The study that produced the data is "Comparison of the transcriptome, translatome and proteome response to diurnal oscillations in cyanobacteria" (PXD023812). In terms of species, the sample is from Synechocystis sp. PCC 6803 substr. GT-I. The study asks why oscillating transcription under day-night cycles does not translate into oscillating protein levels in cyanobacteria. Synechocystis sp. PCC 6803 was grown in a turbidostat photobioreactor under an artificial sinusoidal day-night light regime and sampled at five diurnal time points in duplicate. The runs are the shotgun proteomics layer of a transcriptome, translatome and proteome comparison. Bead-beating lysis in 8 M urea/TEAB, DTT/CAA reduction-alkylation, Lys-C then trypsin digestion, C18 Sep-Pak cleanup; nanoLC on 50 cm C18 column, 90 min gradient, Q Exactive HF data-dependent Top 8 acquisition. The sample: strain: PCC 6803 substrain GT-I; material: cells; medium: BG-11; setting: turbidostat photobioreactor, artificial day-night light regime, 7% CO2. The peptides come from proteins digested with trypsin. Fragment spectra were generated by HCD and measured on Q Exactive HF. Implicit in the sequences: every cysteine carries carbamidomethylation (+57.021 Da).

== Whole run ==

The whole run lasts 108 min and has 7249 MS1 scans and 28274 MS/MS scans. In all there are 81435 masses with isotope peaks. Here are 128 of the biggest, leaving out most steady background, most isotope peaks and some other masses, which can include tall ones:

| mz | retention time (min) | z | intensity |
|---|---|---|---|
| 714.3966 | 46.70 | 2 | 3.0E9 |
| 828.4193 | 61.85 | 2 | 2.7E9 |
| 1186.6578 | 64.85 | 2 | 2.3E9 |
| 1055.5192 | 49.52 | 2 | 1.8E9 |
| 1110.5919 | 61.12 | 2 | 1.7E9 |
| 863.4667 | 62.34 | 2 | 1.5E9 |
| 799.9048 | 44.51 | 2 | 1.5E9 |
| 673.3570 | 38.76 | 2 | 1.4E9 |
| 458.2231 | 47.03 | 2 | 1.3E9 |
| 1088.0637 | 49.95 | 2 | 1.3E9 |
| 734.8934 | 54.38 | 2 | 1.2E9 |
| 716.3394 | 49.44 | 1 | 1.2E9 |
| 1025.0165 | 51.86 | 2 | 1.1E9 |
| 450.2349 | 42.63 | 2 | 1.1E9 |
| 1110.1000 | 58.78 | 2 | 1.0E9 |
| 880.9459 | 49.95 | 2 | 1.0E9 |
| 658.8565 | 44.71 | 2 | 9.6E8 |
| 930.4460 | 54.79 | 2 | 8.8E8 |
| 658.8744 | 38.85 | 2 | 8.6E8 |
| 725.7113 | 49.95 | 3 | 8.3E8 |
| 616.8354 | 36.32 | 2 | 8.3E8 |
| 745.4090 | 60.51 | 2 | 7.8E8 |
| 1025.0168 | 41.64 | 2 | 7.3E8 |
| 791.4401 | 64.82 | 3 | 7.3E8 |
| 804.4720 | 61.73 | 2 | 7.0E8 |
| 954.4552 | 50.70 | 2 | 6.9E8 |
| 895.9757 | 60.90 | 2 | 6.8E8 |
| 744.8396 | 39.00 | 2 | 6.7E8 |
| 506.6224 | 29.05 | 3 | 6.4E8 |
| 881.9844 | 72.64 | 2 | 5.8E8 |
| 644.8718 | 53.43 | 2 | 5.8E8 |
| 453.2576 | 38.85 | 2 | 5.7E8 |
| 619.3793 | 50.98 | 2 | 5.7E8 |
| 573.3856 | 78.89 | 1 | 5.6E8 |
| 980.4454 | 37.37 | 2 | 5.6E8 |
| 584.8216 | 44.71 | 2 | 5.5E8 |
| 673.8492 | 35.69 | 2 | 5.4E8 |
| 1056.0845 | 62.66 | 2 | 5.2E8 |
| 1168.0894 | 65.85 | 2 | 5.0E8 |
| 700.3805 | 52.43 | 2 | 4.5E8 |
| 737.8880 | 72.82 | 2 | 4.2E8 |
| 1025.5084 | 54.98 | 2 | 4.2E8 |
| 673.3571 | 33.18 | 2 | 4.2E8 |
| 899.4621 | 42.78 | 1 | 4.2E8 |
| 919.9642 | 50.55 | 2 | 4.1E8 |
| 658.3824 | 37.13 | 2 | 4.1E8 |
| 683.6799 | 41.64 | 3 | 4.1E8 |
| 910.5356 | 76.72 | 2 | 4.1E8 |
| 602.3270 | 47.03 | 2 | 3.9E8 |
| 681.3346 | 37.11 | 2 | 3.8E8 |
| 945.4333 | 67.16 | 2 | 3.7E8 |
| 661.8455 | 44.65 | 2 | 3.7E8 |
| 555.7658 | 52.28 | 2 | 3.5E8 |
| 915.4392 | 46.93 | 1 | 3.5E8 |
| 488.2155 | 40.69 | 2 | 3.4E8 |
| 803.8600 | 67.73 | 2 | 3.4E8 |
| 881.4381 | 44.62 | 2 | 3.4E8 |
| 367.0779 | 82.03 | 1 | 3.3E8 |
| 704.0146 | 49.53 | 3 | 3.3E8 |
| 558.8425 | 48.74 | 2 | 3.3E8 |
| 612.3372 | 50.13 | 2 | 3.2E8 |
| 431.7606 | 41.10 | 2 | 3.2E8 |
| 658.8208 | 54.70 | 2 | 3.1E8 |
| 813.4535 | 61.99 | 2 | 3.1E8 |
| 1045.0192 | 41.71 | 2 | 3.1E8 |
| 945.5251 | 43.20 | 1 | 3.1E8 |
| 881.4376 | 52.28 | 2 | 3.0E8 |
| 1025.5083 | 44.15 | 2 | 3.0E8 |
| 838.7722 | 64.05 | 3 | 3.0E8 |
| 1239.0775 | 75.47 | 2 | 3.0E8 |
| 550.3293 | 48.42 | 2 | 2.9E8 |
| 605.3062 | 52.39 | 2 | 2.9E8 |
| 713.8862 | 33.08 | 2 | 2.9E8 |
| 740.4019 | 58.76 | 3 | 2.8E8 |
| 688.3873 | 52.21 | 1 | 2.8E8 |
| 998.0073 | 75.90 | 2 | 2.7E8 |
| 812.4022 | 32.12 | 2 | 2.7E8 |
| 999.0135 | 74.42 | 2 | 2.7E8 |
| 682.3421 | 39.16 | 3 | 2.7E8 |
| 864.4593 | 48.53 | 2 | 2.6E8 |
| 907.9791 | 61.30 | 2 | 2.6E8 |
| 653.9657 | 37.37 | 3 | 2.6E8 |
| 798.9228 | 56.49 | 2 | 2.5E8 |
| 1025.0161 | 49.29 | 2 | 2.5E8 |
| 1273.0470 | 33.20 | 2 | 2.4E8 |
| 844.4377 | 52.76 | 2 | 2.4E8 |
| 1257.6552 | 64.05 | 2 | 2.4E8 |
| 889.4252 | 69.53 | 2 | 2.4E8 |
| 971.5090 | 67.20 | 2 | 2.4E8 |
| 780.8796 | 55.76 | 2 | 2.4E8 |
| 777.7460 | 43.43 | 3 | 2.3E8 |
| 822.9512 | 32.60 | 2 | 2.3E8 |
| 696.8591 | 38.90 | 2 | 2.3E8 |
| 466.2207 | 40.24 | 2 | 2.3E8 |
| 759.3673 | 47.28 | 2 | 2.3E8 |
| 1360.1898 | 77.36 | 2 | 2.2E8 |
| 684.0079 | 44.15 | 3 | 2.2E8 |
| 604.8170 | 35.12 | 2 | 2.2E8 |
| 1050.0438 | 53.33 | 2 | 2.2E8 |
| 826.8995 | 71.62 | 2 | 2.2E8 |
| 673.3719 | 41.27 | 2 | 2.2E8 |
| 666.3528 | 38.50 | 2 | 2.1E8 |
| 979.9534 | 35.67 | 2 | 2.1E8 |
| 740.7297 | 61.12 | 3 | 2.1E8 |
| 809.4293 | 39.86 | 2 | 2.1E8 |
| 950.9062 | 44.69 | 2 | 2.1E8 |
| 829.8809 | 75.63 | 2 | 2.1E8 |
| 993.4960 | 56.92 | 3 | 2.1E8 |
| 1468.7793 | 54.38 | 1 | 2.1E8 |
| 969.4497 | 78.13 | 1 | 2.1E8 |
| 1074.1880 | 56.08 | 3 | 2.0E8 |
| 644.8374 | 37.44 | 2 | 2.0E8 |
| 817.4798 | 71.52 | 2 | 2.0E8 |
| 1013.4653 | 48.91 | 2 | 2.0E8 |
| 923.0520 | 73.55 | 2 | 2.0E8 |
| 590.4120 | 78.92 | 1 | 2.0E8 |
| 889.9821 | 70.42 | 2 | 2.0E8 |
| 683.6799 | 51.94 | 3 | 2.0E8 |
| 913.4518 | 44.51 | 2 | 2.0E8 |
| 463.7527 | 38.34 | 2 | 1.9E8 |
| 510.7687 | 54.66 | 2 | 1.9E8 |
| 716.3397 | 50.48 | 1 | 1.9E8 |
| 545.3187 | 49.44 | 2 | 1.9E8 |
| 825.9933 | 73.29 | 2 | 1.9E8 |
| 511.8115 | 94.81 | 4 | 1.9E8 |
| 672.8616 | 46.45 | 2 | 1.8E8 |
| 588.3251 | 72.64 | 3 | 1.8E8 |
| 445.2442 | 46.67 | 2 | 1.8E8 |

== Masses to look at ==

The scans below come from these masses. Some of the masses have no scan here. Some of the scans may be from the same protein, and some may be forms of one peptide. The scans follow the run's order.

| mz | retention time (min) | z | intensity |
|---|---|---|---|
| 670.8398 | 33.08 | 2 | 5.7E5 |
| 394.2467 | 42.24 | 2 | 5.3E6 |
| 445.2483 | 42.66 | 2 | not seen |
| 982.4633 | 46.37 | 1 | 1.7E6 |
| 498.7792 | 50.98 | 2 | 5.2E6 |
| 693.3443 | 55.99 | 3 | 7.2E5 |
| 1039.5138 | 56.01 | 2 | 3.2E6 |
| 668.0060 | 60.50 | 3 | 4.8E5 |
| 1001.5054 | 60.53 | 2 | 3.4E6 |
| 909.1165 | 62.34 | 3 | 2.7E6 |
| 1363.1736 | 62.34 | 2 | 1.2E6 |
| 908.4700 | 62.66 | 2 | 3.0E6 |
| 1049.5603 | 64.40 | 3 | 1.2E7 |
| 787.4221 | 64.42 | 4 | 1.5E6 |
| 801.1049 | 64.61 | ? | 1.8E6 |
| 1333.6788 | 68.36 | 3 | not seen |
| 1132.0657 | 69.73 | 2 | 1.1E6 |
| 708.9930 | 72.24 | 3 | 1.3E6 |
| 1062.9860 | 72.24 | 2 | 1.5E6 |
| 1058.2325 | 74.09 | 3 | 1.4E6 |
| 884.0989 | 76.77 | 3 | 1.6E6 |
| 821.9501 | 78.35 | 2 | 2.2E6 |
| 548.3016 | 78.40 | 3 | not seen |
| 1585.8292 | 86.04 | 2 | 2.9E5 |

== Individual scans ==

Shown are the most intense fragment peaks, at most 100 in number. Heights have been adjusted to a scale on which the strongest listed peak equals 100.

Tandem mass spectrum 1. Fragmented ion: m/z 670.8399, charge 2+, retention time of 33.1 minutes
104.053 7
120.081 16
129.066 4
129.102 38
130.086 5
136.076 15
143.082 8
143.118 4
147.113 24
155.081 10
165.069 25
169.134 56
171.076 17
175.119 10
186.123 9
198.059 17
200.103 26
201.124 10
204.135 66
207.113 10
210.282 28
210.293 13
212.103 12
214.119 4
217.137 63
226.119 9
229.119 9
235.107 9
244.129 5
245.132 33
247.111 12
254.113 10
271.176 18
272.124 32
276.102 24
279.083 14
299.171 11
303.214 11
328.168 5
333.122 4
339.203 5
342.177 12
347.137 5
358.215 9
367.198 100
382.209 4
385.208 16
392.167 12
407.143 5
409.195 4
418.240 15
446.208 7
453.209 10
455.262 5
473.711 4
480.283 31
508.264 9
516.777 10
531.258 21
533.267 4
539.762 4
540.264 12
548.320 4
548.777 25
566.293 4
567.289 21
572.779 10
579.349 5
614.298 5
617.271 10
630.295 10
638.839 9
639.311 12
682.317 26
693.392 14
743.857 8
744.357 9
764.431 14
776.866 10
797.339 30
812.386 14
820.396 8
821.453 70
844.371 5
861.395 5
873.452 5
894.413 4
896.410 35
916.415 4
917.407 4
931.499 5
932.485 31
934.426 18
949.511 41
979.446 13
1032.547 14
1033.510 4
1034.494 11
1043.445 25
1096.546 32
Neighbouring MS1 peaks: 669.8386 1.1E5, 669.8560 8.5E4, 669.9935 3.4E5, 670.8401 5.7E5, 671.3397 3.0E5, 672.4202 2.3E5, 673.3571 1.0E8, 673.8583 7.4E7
Peak labels: imm(M) = 104.053, y1-H2O = 129.102, y1-NH3 = 130.086, imm(Y) = 136.076, y1 = 147.113, y2-H2O = 186.123, y2 = 204.135, a2 = 217.137, b2 = 245.132, b3-CH4SO = 328.168, internal-M(+15.99)QG = 333.122, internal-GANV = 342.177, y3 = 367.198, b3 = 392.167, internal-MM(+15.99)Q = 407.143, y4 = 480.283, y10-CH4SO^2+ = 516.777, y10-NH3^2+ = 540.264, y10^2+ = 548.777, y5 = 579.349, y11^2+ = 614.298, precursor-CH4SO^2+ = 638.839, y6 = 693.392, y7 = 764.431, y8 = 821.453, b8-NH3 = 844.371, b8 = 861.395, y9-NH3 = 932.485, y9 = 949.511, y10-CH4SO = 1032.547, y10 = 1096.546
Putative peptide: LMM(+15.99)QGANVIYGK
ID confidence: almost certain
From: Ribonuclease J (rnj, P54123)

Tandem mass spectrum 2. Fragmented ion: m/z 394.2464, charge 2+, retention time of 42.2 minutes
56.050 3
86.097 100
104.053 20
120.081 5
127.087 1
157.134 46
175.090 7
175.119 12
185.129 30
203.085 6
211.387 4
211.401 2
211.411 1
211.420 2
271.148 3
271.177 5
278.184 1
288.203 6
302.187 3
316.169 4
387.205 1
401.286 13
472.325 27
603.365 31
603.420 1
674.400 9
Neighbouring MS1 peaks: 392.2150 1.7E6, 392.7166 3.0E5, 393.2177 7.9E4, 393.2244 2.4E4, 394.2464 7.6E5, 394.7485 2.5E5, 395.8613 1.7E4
Peak labels: imm(L/I) = 86.097, imm(M) = 104.053, a2 = 157.134, internal-AM-CO = 175.090, y1 = 175.119, b2 = 185.129, internal-AM = 203.085, y2-NH3 = 271.177, y2 = 288.203, y5^2+ = 302.187, b3 = 316.169, b4 = 387.205, y3 = 401.286, y4 = 472.325, y5 = 603.365, y6 = 674.400
Putative peptide: LAMALLR
ID confidence: almost certain
From: Ribonuclease J (rnj, P54123)

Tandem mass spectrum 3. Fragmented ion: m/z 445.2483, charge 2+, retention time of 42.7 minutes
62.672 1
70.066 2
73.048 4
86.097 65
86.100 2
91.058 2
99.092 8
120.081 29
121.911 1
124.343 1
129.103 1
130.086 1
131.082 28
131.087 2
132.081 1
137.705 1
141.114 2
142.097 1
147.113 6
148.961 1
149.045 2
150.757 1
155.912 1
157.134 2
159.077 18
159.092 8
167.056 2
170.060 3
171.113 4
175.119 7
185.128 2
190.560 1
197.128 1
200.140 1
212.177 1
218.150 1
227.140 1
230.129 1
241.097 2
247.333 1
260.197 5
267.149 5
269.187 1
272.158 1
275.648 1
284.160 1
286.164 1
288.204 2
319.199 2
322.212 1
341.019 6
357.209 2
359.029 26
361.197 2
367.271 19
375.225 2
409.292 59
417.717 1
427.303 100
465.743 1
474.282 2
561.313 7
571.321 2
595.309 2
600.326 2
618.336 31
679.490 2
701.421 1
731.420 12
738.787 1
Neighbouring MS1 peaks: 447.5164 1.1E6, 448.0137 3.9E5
Peak labels: imm(L/I) = 86.097, a2 = 131.082, b2 = 159.077, imm(W) = 159.092, y1 = 175.119, b3 = 272.158, y6-H2O^2+ = 357.209, y2 = 361.197, y3 = 474.282, y4 = 561.313, y5-H2O = 600.326, y5 = 618.336, y6 = 731.420
Putative peptide: SALGSLWR
ID confidence: almost certain
From: Slr0380 protein (slr0380, Q55594)

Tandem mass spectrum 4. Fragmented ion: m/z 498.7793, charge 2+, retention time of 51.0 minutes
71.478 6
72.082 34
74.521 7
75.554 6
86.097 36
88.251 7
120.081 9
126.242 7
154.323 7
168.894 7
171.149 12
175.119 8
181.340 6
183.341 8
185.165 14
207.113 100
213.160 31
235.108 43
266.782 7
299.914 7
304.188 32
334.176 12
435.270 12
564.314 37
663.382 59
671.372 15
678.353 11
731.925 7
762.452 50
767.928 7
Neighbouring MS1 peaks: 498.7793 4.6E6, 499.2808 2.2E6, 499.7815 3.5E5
Peak labels: imm(V) = 72.082, imm(L/I) = 86.097, imm(F) = 120.081, y1 = 175.119, a2 = 207.113, b2 = 235.108, b3 = 334.176, y3 = 435.270, y4 = 564.314, y5 = 663.382, y6 = 762.452
Putative peptide: SFVVEFIR
ID confidence: almost certain
From: Ribonuclease J (rnj, P54123)

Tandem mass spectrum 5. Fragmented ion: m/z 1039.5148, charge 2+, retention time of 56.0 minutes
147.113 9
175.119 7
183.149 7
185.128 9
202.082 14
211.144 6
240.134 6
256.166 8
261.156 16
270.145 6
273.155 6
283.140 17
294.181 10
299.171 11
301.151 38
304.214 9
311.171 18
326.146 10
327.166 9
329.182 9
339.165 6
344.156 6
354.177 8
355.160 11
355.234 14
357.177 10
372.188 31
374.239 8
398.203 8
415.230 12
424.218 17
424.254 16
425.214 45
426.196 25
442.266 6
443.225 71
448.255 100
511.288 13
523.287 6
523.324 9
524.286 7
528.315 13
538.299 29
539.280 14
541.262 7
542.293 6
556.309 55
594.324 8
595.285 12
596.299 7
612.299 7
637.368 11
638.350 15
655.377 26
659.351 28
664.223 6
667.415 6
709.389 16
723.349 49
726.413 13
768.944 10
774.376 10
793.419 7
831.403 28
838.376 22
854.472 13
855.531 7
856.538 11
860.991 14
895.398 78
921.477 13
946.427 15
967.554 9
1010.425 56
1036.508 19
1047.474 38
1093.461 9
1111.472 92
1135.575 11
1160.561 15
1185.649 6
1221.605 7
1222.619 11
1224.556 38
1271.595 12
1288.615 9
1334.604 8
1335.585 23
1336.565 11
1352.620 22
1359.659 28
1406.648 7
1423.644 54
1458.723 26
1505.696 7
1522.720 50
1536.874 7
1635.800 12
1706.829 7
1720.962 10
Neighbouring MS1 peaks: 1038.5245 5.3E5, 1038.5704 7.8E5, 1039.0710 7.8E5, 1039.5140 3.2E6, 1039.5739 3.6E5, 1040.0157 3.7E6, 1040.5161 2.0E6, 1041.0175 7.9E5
Peak labels: y1 = 147.113, internal-AI = 185.128, b2 = 202.082, internal-AAI = 256.166, a3 = 273.155, b3-H2O = 283.140, y2 = 294.181, internal-VAQ = 299.171, b3 = 301.151, internal-SVAA = 329.182, b4-H2O = 354.177, b4-NH3 = 355.160, internal-VAAI = 355.234, b4 = 372.188, a5 = 415.230, b5-H2O = 425.214, b5-NH3 = 426.196, b5 = 443.225, y4 = 448.255, a6 = 528.315, b6-H2O = 538.299, b6-NH3 = 539.280, b6 = 556.309, y5 = 595.285, b7-H2O = 637.368, b7-NH3 = 638.350, b7 = 655.377, y7-CH4SO = 659.351, b8-NH3 = 709.389, y7 = 723.349, b8 = 726.413, y8-CH4SO = 774.376, y9-CH4SO = 831.403, y8 = 838.376, b9 = 854.472, y9 = 895.398, y10-CH4SO = 946.427, b10 = 967.554, y10 = 1010.425, y11-CH4SO = 1047.474, y11-H2O = 1093.461, y11 = 1111.472, y12-CH4SO = 1160.561, y12 = 1224.556, y13-CH4SO = 1288.615, y13-H2O = 1334.604, y13-NH3 = 1335.585, y13 = 1352.620, y14-CH4SO = 1359.659, y14 = 1423.644, y15-CH4SO = 1458.723, y15-NH3 = 1505.696, y15 = 1522.720, y16 = 1635.800, y17 = 1706.829
Putative peptide: NSVAAIVAQITN(+0.98)GN(+0.98)GAM(+15.99)PGFK
ID confidence: almost certain
From: Cytochrome c6 (petJ, P46445)

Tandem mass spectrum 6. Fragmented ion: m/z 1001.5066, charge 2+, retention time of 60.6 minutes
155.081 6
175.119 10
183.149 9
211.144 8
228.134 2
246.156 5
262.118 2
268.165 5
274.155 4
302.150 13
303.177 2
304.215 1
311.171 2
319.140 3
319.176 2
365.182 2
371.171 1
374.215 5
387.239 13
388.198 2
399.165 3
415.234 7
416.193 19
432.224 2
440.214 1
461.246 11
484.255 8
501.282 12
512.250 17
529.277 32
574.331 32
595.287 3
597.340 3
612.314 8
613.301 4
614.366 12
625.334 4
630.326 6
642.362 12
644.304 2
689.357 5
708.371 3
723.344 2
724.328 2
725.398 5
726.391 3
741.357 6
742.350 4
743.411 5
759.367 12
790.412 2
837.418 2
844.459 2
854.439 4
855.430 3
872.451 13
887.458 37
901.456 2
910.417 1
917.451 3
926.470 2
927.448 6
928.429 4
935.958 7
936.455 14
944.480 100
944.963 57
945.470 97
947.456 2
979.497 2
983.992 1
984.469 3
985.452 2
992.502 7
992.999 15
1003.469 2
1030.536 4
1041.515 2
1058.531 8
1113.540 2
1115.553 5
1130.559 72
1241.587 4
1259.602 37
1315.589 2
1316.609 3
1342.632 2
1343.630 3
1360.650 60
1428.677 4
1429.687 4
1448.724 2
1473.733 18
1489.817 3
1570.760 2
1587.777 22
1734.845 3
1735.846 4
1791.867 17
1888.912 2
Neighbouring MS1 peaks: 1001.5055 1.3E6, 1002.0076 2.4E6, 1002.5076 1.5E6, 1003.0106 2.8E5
Peak labels: internal-PG = 155.081, y1 = 175.119, a2 = 183.149, b2 = 211.144, internal-NL = 228.134, y2 = 246.156, internal-FN = 262.118, b3 = 268.165, internal-PGF = 302.150, internal-GFN = 319.140, y3 = 374.215, a4 = 387.239, b4 = 415.234, internal-PGFN = 416.193, internal-GFNL = 432.224, y4 = 461.246, a5 = 501.282, b5-NH3 = 512.250, b5 = 529.277, y5 = 574.331, a6 = 614.366, b6-NH3 = 625.334, internal-PGFNLT = 630.326, b6 = 642.362, y6 = 689.357, b7-H2O = 725.398, b7 = 743.411, y7 = 790.412, a8 = 844.459, b8-H2O = 854.439, b8-NH3 = 855.430, b8 = 872.451, y8 = 887.458, y9-H2O = 926.470, y9-NH3 = 927.448, y17-H2O^2+ = 935.958, y17-NH3^2+ = 936.455, y9 = 944.480, y17^2+ = 944.963, y17^2+ isotope = 945.470, precursor-H2O^2+ = 992.502, precursor-NH3^2+ = 992.999, a9 = 1030.536, b9 = 1058.531, y10-NH3 = 1113.540, b10 = 1115.553, y10 = 1130.559, y11-H2O = 1241.587, y11 = 1259.602, y12-H2O = 1342.632, y12-NH3 = 1343.630, y12 = 1360.650, b13 = 1428.677, b13 isotope = 1429.687, y13 = 1473.733, y14-NH3 = 1570.760, y14 = 1587.777, y15 = 1734.845, y15 isotope = 1735.846, y16 = 1791.867, y17 = 1888.912
Putative peptide: IPGFNLTEWGPTDLSQAR
ID confidence: almost certain
From: Slr0380 protein (slr0380, Q55594)

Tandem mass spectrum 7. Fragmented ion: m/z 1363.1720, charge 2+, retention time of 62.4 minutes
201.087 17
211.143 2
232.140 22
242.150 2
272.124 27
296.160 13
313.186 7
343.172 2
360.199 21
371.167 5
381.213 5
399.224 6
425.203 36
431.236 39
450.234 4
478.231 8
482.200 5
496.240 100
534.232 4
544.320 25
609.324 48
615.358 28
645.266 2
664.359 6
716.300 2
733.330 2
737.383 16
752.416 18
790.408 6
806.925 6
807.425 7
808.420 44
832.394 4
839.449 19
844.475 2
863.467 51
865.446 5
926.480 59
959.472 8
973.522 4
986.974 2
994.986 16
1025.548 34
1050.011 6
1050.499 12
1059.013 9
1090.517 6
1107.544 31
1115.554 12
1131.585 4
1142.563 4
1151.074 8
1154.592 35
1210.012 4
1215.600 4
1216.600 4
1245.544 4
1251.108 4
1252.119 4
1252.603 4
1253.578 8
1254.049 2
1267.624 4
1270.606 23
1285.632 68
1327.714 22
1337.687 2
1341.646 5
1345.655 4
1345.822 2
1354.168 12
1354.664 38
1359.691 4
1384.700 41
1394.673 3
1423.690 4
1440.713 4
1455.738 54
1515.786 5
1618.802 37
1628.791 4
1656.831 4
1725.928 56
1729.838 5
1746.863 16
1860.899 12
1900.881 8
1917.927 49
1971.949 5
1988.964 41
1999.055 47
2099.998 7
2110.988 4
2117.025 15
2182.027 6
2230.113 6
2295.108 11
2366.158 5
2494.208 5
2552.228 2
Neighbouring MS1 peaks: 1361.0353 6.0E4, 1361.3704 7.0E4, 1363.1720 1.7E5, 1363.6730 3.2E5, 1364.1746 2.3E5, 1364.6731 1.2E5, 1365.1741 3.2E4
Peak labels: internal-AE = 201.087, y2 = 232.140, internal-LQ = 242.150, internal-AEA = 272.124, b3 = 296.160, internal-ALQ = 313.186, y3-NH3 = 343.172, y3 = 360.199, internal-QAGN = 371.167, b4 = 425.203, y4 = 431.236, b5-H2O = 478.231, b5 = 496.240, y5 = 544.320, b6 = 609.324, y6 = 615.358, b7 = 737.383, y7 = 752.416, b8-H2O = 790.408, b8 = 808.420, y8 = 839.449, b9 = 865.446, y9 = 926.480, y18^2+ = 959.472, y19^2+ = 994.986, y10 = 1025.548, y20-H2O^2+ = 1050.011, y20-NH3^2+ = 1050.499, y20^2+ = 1059.013, b11-NH3 = 1090.517, b11 = 1107.544, y21^2+ = 1115.554, y22-NH3^2+ = 1142.563, y22^2+ = 1151.074, y11 = 1154.592, y23^2+ = 1215.600, y24^2+ = 1251.108, b12-H2O = 1252.603, b12-NH3 = 1253.578, y12-H2O = 1267.624, b12 = 1270.606, y12 = 1285.632, b13 = 1341.646, precursor-H2O^2+ = 1354.168, precursor-NH3^2+ = 1354.664, y13 = 1384.700, b14-NH3 = 1423.690, b14 = 1440.713, y14 = 1455.738, y15 = 1618.802, y16-NH3 = 1729.838, y16 = 1746.863, y17 = 1860.899, y18-NH3 = 1900.881, y18 = 1917.927, y19-NH3 = 1971.949, y19 = 1988.964, y20-NH3 = 2099.998, b20 = 2110.988, y20 = 2117.025, b21 = 2182.027, y21 = 2230.113, b22 = 2295.108, b23 = 2366.158, b24 = 2494.208
Putative peptide: (-17.03)-QLAEALQAGNQYAVMEVSSHALAQGR
ID confidence: almost certain
From: UDP-N-acetylmuramoyl-L-alanyl-D-glutamate--2,6-diaminopimelate ligase (murE, Q55469)

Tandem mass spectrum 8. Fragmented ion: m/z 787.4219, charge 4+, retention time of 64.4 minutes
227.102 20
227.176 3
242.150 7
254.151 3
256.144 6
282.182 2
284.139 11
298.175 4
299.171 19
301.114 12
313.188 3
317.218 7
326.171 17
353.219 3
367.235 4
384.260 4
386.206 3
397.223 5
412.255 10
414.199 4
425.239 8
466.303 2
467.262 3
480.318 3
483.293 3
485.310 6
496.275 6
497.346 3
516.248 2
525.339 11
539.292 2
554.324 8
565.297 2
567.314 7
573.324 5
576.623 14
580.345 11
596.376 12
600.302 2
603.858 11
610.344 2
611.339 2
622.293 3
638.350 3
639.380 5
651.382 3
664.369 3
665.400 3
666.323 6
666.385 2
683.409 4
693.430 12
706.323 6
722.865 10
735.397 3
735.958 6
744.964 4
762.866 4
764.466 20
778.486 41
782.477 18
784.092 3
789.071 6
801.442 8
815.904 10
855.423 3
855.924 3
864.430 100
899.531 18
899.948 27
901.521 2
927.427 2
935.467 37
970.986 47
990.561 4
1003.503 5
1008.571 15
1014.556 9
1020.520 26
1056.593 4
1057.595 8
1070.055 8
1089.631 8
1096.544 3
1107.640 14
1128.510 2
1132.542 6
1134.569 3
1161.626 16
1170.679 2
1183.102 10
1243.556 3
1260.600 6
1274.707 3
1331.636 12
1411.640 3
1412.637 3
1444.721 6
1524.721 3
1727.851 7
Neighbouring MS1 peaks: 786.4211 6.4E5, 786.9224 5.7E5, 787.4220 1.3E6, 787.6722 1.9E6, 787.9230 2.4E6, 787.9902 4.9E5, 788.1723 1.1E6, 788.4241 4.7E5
Peak labels: internal-PE = 227.102, internal-LL = 227.176, internal-QL = 242.150, internal-PW-CO = 256.144, internal-PAL = 282.182, internal-PW = 284.139, b3 = 299.171, internal-LAQ = 313.188, y3 = 317.218, internal-VPE = 326.171, a4 = 384.260, internal-PWL = 397.223, b4 = 412.255, internal-VPEV = 425.239, y5 = 485.310, internal-PEVVA = 496.275, a5 = 497.346, b5 = 525.339, internal-PEVVAA = 567.314, y15^3+ = 576.623, b6 = 596.376, y16^3+ = 600.302, y11-NH3^2+ = 622.293, b7-H2O = 665.400, y12^2+ = 666.323, b7-NH3 = 666.385, b7 = 683.409, y13^2+ = 722.865, b8-H2O = 764.466, b8 = 782.477, y22^3+ = 789.071, y7 = 801.442, y14^2+ = 815.904, y15-H2O^2+ = 855.423, y15-NH3^2+ = 855.924, y15^2+ = 864.430, y16^2+ = 899.948, y17^2+ = 935.467, y18^2+ = 970.986, b10-H2O = 990.561, y9 = 1003.503, b10 = 1008.571, y19^2+ = 1020.520, y20^2+ = 1070.055, b11-H2O = 1089.631, b11 = 1107.640, y10 = 1132.542, y21^2+ = 1134.569, y22^2+ = 1183.102, y11 = 1260.600, y12 = 1331.636, y13 = 1444.721, y15 = 1727.851
Putative peptide: LGQLLASVPEVVAAAPWLAQESDRCPALGK
ID confidence: almost certain
From: UDP-N-acetylmuramoyl-L-alanyl-D-glutamate--2,6-diaminopimelate ligase (murE, Q55469)

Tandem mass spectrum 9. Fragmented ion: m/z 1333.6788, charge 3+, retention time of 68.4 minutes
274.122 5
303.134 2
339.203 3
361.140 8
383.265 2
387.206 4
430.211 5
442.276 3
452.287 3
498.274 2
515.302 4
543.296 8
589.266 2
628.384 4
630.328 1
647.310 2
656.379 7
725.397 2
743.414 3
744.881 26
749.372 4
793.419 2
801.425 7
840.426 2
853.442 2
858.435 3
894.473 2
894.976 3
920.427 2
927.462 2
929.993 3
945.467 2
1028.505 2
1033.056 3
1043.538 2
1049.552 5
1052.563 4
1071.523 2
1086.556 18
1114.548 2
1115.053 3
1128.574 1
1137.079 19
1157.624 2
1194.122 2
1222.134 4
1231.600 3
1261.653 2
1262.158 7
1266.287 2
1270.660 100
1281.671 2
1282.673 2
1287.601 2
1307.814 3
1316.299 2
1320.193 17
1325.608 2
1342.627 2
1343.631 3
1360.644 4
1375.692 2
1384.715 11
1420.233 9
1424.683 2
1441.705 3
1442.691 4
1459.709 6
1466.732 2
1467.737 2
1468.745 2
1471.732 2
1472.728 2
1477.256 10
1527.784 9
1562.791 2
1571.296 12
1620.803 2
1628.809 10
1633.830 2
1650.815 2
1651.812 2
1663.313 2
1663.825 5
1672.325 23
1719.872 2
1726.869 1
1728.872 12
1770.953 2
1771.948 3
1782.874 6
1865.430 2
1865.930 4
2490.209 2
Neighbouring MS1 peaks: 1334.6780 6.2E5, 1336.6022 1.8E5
Peak labels: internal-LC = 274.122, internal-LCL = 387.206, b4 = 430.211, a5 = 515.302, b5 = 543.296, a6 = 628.384, y11-H2O^2+ = 630.328, y6 = 647.310, b6 = 656.379, b7-H2O = 725.397, b7 = 743.414, y13^2+ = 744.881, y14^2+ = 801.425, b8-H2O = 840.426, b8 = 858.435, y16^2+ = 894.473, y16^2+ isotope = 894.976, b9-H2O = 927.462, y17^2+ = 929.993, b9 = 945.467, b10-H2O = 1028.505, y9 = 1049.552, y20^2+ = 1086.556, y21-NH3^2+ = 1128.574, y21^2+ = 1137.079, y23^2+ = 1222.134, b12 = 1231.600, y24-H2O^2+ = 1261.653, y24-NH3^2+ = 1262.158, y24^2+ = 1270.660, y25^2+ = 1320.193, b13-H2O = 1342.627, b13-H2O isotope = 1343.631, b13 = 1360.644, y26^2+ = 1384.715, y27^2+ = 1420.233, b14-H2O = 1441.705, b14-NH3 = 1442.691, b14 = 1459.709, y28-NH3^2+ = 1468.745, y13-NH3 = 1471.732, y13-NH3 isotope = 1472.728, y28^2+ = 1477.256, y29^2+ = 1527.784, y30-NH3^2+ = 1562.791, y30^2+ = 1571.296, y31^2+ = 1628.809, y32-H2O^2+ = 1663.313, y32-NH3^2+ = 1663.825, y32^2+ = 1672.325, y33-H2O^2+ = 1719.872, b17 = 1726.869, y33^2+ = 1728.872, y35^2+ = 1865.430, y35^2+ isotope = 1865.930
Putative peptide: GVLCLLSDSTNAEVPGITPSEASVIPNLDRVFSQAEGR
ID confidence: almost certain
From: Ribonuclease J (rnj, P54123)

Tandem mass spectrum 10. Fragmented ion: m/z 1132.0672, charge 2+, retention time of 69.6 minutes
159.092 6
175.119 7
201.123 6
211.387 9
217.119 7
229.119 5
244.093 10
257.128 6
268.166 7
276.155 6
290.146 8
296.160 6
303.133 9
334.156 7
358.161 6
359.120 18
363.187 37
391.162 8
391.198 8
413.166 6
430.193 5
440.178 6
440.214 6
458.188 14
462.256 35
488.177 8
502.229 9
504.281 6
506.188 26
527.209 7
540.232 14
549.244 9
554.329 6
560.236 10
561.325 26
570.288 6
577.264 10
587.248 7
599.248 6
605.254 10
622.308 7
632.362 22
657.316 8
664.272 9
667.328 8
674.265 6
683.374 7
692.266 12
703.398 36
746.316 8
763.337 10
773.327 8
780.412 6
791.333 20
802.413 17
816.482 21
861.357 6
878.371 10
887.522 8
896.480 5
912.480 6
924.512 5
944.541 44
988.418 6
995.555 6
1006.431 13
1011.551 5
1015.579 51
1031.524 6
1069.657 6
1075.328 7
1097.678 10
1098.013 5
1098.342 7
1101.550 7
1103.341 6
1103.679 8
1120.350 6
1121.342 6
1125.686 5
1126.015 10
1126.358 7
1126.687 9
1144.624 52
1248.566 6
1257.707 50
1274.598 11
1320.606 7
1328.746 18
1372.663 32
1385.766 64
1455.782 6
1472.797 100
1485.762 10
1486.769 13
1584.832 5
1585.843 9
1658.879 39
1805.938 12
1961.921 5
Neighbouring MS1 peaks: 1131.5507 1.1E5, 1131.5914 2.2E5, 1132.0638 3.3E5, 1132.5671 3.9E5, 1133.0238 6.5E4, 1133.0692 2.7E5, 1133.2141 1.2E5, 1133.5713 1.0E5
Peak labels: imm(W) = 159.092, internal-GGE = 244.093, y2 = 276.155, internal-FW = 334.156, internal-DGGE = 359.120, y3 = 363.187, internal-GGEF = 391.162, a5 = 430.193, b5-H2O = 440.178, b5 = 458.188, y4 = 462.256, y5 = 561.325, a6 = 577.264, b6-H2O = 587.248, b6 = 605.254, y6 = 632.362, y7 = 703.398, a7 = 763.337, b7-H2O = 773.327, b7 = 791.333, y8 = 816.482, b8 = 878.371, y9 = 887.522, y10 = 944.541, b10-H2O = 988.418, b10 = 1006.431, y11 = 1015.579, y12 = 1144.624, b12 = 1248.566, y13 = 1257.707, y14 = 1328.746, y15 = 1385.766, y16-NH3 = 1455.782, y16 = 1472.797, y17 = 1658.879, y18 = 1805.938
Putative peptide: VDGGEFWSGALEAGAIAAVVSEK
ID confidence: almost certain
From: UDP-N-acetylmuramoyl-L-alanyl-D-glutamate--2,6-diaminopimelate ligase (murE, Q55469)

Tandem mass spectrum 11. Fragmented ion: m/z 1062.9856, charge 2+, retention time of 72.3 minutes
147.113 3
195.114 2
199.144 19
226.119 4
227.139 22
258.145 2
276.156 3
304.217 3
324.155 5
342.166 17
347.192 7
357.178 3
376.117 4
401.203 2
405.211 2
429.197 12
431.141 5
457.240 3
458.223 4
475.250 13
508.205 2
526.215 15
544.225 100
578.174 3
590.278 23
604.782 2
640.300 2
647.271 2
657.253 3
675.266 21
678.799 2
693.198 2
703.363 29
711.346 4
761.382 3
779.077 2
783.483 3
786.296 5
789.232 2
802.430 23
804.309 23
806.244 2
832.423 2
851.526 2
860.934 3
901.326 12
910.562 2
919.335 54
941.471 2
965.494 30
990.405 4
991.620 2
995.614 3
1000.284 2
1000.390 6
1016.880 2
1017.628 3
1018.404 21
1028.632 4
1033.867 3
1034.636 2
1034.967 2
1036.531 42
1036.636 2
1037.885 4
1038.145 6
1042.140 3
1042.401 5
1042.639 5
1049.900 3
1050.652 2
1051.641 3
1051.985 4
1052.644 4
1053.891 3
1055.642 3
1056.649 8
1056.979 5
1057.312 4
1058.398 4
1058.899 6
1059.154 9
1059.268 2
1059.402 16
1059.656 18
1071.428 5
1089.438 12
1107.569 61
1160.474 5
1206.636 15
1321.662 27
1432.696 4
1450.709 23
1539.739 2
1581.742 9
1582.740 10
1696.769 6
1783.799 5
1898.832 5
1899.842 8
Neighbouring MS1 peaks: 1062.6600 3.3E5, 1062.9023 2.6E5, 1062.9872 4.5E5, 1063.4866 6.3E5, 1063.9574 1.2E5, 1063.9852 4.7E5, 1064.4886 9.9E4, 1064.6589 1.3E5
Peak labels: y1 = 147.113, a2 = 199.144, b2 = 227.139, y2-H2O = 258.145, y2 = 276.156, b3-H2O = 324.155, b3 = 342.166, y3 = 347.192, internal-LDQ = 357.178, internal-DME = 376.117, a4 = 401.203, internal-VAAY = 405.211, b4 = 429.197, y4-H2O = 457.240, y4-NH3 = 458.223, y4 = 475.250, b5-H2O = 526.215, b5 = 544.225, y5 = 590.278, a6 = 647.271, b6-H2O = 657.253, b6 = 675.266, y6 = 703.363, b7-H2O = 786.296, y7 = 802.430, b7 = 804.309, b8-H2O = 901.326, b8 = 919.335, y8 = 965.494, a9 = 990.405, b9-H2O = 1000.390, b9 = 1018.404, y9 = 1036.531, b10-H2O = 1071.428, b10 = 1089.438, y10 = 1107.569, b11 = 1160.474, y11 = 1206.636, y12 = 1321.662, y13-H2O = 1432.696, y13 = 1450.709, y14 = 1581.742, y14 isotope = 1582.740, y15 = 1696.769, y16 = 1783.799, y17 = 1898.832, y17 isotope = 1899.842
Putative peptide: (+26.02)-ISDSDMEDVAAYVLDQAEK
ID confidence: highly likely
From: Cytochrome c6 (petJ, P46445)

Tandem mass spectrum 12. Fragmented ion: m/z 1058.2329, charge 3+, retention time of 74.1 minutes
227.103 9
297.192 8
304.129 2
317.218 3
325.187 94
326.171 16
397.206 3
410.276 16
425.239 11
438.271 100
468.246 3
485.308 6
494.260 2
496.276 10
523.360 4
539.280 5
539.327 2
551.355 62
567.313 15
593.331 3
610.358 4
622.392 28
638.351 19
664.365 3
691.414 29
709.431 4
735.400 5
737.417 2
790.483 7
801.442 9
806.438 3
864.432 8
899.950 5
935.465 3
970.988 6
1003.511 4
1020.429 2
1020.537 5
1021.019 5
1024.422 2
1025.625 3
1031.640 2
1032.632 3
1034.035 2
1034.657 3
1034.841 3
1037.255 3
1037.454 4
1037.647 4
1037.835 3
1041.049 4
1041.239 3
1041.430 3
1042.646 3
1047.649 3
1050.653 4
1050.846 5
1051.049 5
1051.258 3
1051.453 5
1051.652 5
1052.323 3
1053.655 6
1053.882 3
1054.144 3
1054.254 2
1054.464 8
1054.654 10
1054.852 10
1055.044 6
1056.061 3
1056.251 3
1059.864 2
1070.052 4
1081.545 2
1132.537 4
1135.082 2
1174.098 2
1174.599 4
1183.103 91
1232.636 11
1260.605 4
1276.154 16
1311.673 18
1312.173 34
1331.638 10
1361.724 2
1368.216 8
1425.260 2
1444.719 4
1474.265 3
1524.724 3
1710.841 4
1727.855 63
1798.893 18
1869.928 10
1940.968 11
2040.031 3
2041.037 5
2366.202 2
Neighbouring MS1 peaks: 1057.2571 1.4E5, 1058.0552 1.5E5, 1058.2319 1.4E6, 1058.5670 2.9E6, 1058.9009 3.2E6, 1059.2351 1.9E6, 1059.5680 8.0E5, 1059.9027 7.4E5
Compared with scan 8, this peptide measures about 26.02 Da heavier. The peaks in common include scan 8's y13, y15, y15^2+, y16^2+, y17^2+, y18^2+, y20^2+ and y22^2+. Shifted by that mass: scan 8's b3 to 325.187, b4 to 438.271, b5 to 551.355, b6 to 622.392, b7 to 709.431.
Peak labels: internal-PE = 227.103, a3 = 297.192, y3 = 317.218, b3 = 325.187, internal-VPE = 326.171, a4 = 410.276, internal-VPEV = 425.239, b4 = 438.271, y5 = 485.308, internal-PEVVA = 496.276, a5 = 523.360, b5 = 551.355, internal-PEVVAA = 567.313, b6 = 622.392, b7-H2O = 691.414, b7 = 709.431, b8-H2O = 790.483, y7 = 801.442, y15^2+ = 864.432, y16^2+ = 899.950, y17^2+ = 935.465, y18^2+ = 970.988, y20^2+ = 1070.052, y10 = 1132.537, y22-H2O^2+ = 1174.098, y22-NH3^2+ = 1174.599, y22^2+ = 1183.103, y23^2+ = 1232.636, y11 = 1260.605, y24^2+ = 1276.154, y25^2+ = 1311.673, y25^2+ isotope = 1312.173, y12 = 1331.638, y26^2+ = 1368.216, y13 = 1444.719, y15-NH3 = 1710.841, y15 = 1727.855, y16 = 1798.893, y17 = 1869.928, y18 = 1940.968, y19 = 2040.031, y19 isotope = 2041.037
Putative peptide: (+26.02)-LGQLLASVPEVVAAAPWLAQESDRCPALGK
ID confidence: highly likely
From: UDP-N-acetylmuramoyl-L-alanyl-D-glutamate--2,6-diaminopimelate ligase (murE, Q55469)

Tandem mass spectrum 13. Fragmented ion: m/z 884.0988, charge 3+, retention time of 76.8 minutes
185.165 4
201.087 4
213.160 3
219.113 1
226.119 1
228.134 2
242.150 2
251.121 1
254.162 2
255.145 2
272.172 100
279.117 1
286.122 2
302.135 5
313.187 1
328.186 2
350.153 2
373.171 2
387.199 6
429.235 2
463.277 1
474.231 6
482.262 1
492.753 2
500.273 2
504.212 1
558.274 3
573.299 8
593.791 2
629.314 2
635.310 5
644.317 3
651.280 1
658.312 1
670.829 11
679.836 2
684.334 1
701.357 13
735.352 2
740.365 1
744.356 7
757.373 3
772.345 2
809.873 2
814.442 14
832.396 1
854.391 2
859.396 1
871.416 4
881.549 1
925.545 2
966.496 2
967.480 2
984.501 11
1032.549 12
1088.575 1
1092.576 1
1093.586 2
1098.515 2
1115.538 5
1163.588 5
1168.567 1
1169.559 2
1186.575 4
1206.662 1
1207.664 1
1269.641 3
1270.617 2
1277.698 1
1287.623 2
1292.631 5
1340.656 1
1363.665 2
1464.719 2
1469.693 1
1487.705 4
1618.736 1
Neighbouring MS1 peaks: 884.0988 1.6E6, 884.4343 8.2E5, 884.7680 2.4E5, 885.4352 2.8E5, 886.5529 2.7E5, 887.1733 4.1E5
Peak labels: a2 = 185.165, internal-AE = 201.087, b2 = 213.160, internal-FA = 219.113, internal-NL = 228.134, internal-LQ = 242.150, internal-MF-CO = 251.121, y2-H2O = 254.162, y2-NH3 = 255.145, y2 = 272.172, internal-MF = 279.117, internal-TAE = 302.135, internal-ALQ = 313.187, b3 = 328.186, internal-MFA = 350.153, internal-ATAE = 373.171, y3 = 387.199, b4 = 429.235, y4 = 474.231, b5-H2O = 482.262, b5 = 500.273, y5 = 573.299, b6 = 629.314, y6-NH3 = 684.334, y6 = 701.357, b7 = 757.373, y7 = 814.442, b8-NH3 = 854.391, b8 = 871.416, b9-H2O = 966.496, b9-NH3 = 967.480, b9 = 984.501, y9 = 1032.549, b10-NH3 = 1098.515, b10 = 1115.538, y10 = 1163.588, b11-H2O = 1168.567, b11-NH3 = 1169.559, b11 = 1186.575, b12 = 1287.623, y11 = 1292.631, b13-H2O = 1340.656, y12 = 1363.665, y13 = 1464.719, b14-H2O = 1469.693, b14 = 1487.705, b15 = 1618.736
Putative peptide: VLDTAEQNLMATAEMFALQVSDPR
ID confidence: almost certain
From: Slr0380 protein (slr0380, Q55594)

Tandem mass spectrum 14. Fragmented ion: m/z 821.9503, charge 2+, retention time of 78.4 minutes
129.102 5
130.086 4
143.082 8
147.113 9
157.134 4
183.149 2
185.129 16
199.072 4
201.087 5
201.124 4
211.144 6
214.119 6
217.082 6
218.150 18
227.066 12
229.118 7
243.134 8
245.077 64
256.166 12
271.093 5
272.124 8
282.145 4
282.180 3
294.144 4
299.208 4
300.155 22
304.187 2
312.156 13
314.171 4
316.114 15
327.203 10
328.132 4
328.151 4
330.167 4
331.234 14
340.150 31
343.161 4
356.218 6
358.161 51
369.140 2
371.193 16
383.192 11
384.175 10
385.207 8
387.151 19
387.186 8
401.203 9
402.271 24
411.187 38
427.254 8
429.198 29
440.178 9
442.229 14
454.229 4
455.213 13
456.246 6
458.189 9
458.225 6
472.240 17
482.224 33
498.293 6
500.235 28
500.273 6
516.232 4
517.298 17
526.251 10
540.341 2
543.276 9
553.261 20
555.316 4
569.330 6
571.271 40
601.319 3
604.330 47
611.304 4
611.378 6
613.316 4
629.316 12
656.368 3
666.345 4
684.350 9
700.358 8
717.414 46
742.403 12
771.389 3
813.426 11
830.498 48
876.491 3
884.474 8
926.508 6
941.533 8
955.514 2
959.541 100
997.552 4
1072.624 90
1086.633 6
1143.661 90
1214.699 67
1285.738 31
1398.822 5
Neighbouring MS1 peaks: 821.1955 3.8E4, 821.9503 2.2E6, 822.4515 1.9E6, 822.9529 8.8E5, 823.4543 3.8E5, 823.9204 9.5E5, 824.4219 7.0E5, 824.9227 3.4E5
Peak labels: y1-H2O = 129.102, y1-NH3 = 130.086, internal-AA = 143.082, y1 = 147.113, internal-LA-CO = 157.134, internal-LA = 185.129, y2-NH3 = 201.124, internal-AAA = 214.119, a2 = 217.082, y2 = 218.150, b2-H2O = 227.066, internal-DL = 229.118, internal-IE = 243.134, b2 = 245.077, internal-LAA = 256.166, internal-DLA = 300.155, internal-AIE = 314.171, internal-LAAA = 327.203, a3 = 330.167, y3 = 331.234, b3-H2O = 340.150, internal-IEI = 356.218, b3 = 358.161, internal-DLAA = 371.193, internal-AAIE = 385.207, internal-ISDA = 387.186, a4 = 401.203, y4 = 402.271, b4-H2O = 411.187, internal-AIEI = 427.254, b4 = 429.198, a5 = 472.240, b5-H2O = 482.224, b5 = 500.235, y5-NH3 = 500.273, y5 = 517.298, a6 = 543.276, b6-H2O = 553.261, b6 = 571.271, y6 = 604.330, b7-H2O = 666.345, b7 = 684.350, y7 = 717.414, y8 = 830.498, y9-H2O = 941.533, y9 = 959.541, y10 = 1072.624, y11 = 1143.661, y12 = 1214.699, y13 = 1285.738, y14 = 1398.822
Putative peptide: EDLAAAIEIISDALAK
ID confidence: almost certain
From: N-acetylmuramic acid 6-phosphate etherase (murQ, P73585)

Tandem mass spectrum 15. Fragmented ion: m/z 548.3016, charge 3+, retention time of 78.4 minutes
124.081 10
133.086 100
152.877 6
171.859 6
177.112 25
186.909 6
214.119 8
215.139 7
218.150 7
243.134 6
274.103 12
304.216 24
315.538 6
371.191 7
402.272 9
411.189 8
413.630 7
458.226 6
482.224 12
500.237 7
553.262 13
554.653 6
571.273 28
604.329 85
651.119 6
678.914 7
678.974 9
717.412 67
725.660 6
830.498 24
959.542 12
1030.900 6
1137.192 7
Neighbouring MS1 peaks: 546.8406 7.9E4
Same neutral mass as scan 14, at another charge and at about the same time. The peaks in common include scan 14's b5, b6, y2, y4, y6, y7, y8 and y9.
Peak labels: internal-AAA = 214.119, internal-IE-CO = 215.139, y2 = 218.150, internal-IE = 243.134, internal-SDA = 274.103, internal-DLAA = 371.191, y4 = 402.272, b4-H2O = 411.189, b5-H2O = 482.224, b5 = 500.237, b6-H2O = 553.262, b6 = 571.273, y6 = 604.329, y7 = 717.412, y8 = 830.498, y9 = 959.542
Putative peptide: EDLAAAIEIISDALAK
ID confidence: almost certain
From: N-acetylmuramic acid 6-phosphate etherase (murQ, P73585)

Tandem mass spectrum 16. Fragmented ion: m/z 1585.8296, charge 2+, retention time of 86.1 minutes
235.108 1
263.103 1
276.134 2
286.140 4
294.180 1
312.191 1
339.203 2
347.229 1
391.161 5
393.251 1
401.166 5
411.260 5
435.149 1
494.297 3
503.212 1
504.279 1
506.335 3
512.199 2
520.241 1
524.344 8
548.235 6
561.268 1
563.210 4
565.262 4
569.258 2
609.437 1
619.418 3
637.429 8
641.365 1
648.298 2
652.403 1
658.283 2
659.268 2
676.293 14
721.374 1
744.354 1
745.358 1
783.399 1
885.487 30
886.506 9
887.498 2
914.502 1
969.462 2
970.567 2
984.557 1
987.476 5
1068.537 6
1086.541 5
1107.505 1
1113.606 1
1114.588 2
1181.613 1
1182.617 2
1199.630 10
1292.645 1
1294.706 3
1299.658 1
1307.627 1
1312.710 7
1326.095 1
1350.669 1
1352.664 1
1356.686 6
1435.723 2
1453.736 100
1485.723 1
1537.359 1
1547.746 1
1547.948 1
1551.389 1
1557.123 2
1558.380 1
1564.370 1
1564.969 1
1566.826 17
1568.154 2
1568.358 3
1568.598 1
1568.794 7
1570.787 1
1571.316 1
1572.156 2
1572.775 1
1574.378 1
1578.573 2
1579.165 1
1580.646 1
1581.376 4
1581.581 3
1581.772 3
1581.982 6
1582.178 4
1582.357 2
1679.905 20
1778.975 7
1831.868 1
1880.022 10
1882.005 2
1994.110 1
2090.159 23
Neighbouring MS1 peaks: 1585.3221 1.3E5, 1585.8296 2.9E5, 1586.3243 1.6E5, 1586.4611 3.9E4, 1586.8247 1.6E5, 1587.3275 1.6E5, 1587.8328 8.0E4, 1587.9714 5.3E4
Peak labels: -
Putative peptide: unknown

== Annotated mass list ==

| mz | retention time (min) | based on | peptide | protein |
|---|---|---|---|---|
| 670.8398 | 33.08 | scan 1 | LMM(+15.99)QGANVIYGK | rnj |
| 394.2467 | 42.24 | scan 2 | LAMALLR | rnj |
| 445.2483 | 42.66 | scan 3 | SALGSLWR | Slr0380 protein (Q55594) |
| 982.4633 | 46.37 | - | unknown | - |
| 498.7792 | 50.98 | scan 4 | SFVVEFIR | rnj |
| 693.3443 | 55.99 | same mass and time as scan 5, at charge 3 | NSVAAIVAQITN(+0.98)GN(+0.98)GAM(+15.99)PGFK | petJ |
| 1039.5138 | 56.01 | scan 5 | NSVAAIVAQITN(+0.98)GN(+0.98)GAM(+15.99)PGFK | petJ |
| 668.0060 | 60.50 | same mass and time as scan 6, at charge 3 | IPGFNLTEWGPTDLSQAR | Slr0380 protein (Q55594) |
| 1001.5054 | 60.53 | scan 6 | IPGFNLTEWGPTDLSQAR | Slr0380 protein (Q55594) |
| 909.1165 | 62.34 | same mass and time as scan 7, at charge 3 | (-17.03)-QLAEALQAGNQYAVMEVSSHALAQGR | murE |
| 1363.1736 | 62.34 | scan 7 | (-17.03)-QLAEALQAGNQYAVMEVSSHALAQGR | murE |
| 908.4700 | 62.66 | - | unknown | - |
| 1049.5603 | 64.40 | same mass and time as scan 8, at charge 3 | LGQLLASVPEVVAAAPWLAQESDRCPALGK | murE |
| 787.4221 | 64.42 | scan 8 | LGQLLASVPEVVAAAPWLAQESDRCPALGK | murE |
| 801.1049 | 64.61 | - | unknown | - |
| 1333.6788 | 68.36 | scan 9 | GVLCLLSDSTNAEVPGITPSEASVIPNLDRVFSQAEGR | rnj |
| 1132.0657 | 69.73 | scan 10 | VDGGEFWSGALEAGAIAAVVSEK | murE |
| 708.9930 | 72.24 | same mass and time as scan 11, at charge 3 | (+26.02)-ISDSDMEDVAAYVLDQAEK | petJ |
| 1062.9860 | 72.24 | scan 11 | (+26.02)-ISDSDMEDVAAYVLDQAEK | petJ |
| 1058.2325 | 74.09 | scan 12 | (+26.02)-LGQLLASVPEVVAAAPWLAQESDRCPALGK | murE |
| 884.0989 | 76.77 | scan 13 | VLDTAEQNLMATAEMFALQVSDPR | Slr0380 protein (Q55594) |
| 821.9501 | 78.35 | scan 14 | EDLAAAIEIISDALAK | murQ |
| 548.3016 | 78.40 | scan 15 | EDLAAAIEIISDALAK | murQ |
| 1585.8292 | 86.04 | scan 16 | unknown | - |

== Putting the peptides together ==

- Scans 1, 2, 4 and 9: 4 peptides of Ribonuclease J (rnj, P54123). These scans cover residues 101-107, 135-142, 192-229 and 352-363 of its 640 residues.
- Scans 3, 6 and 13: 3 peptides of Slr0380 protein (slr0380, Q55594). These scans cover residues 137-160, 223-240 and 369-376 of its 459 residues.
- Scans 5 and 11: 2 peptides of Cytochrome c6 (petJ, P46445). These scans cover residues 77-97 and 100-118 of its 120 residues.
- Scans 7, 8, 10 and 12: 3 peptides of UDP-N-acetylmuramoyl-L-alanyl-D-glutamate--2,6-diaminopimelate ligase (murE, Q55469). These scans cover residues 4-33, 59-81 and 178-203 of its 505 residues.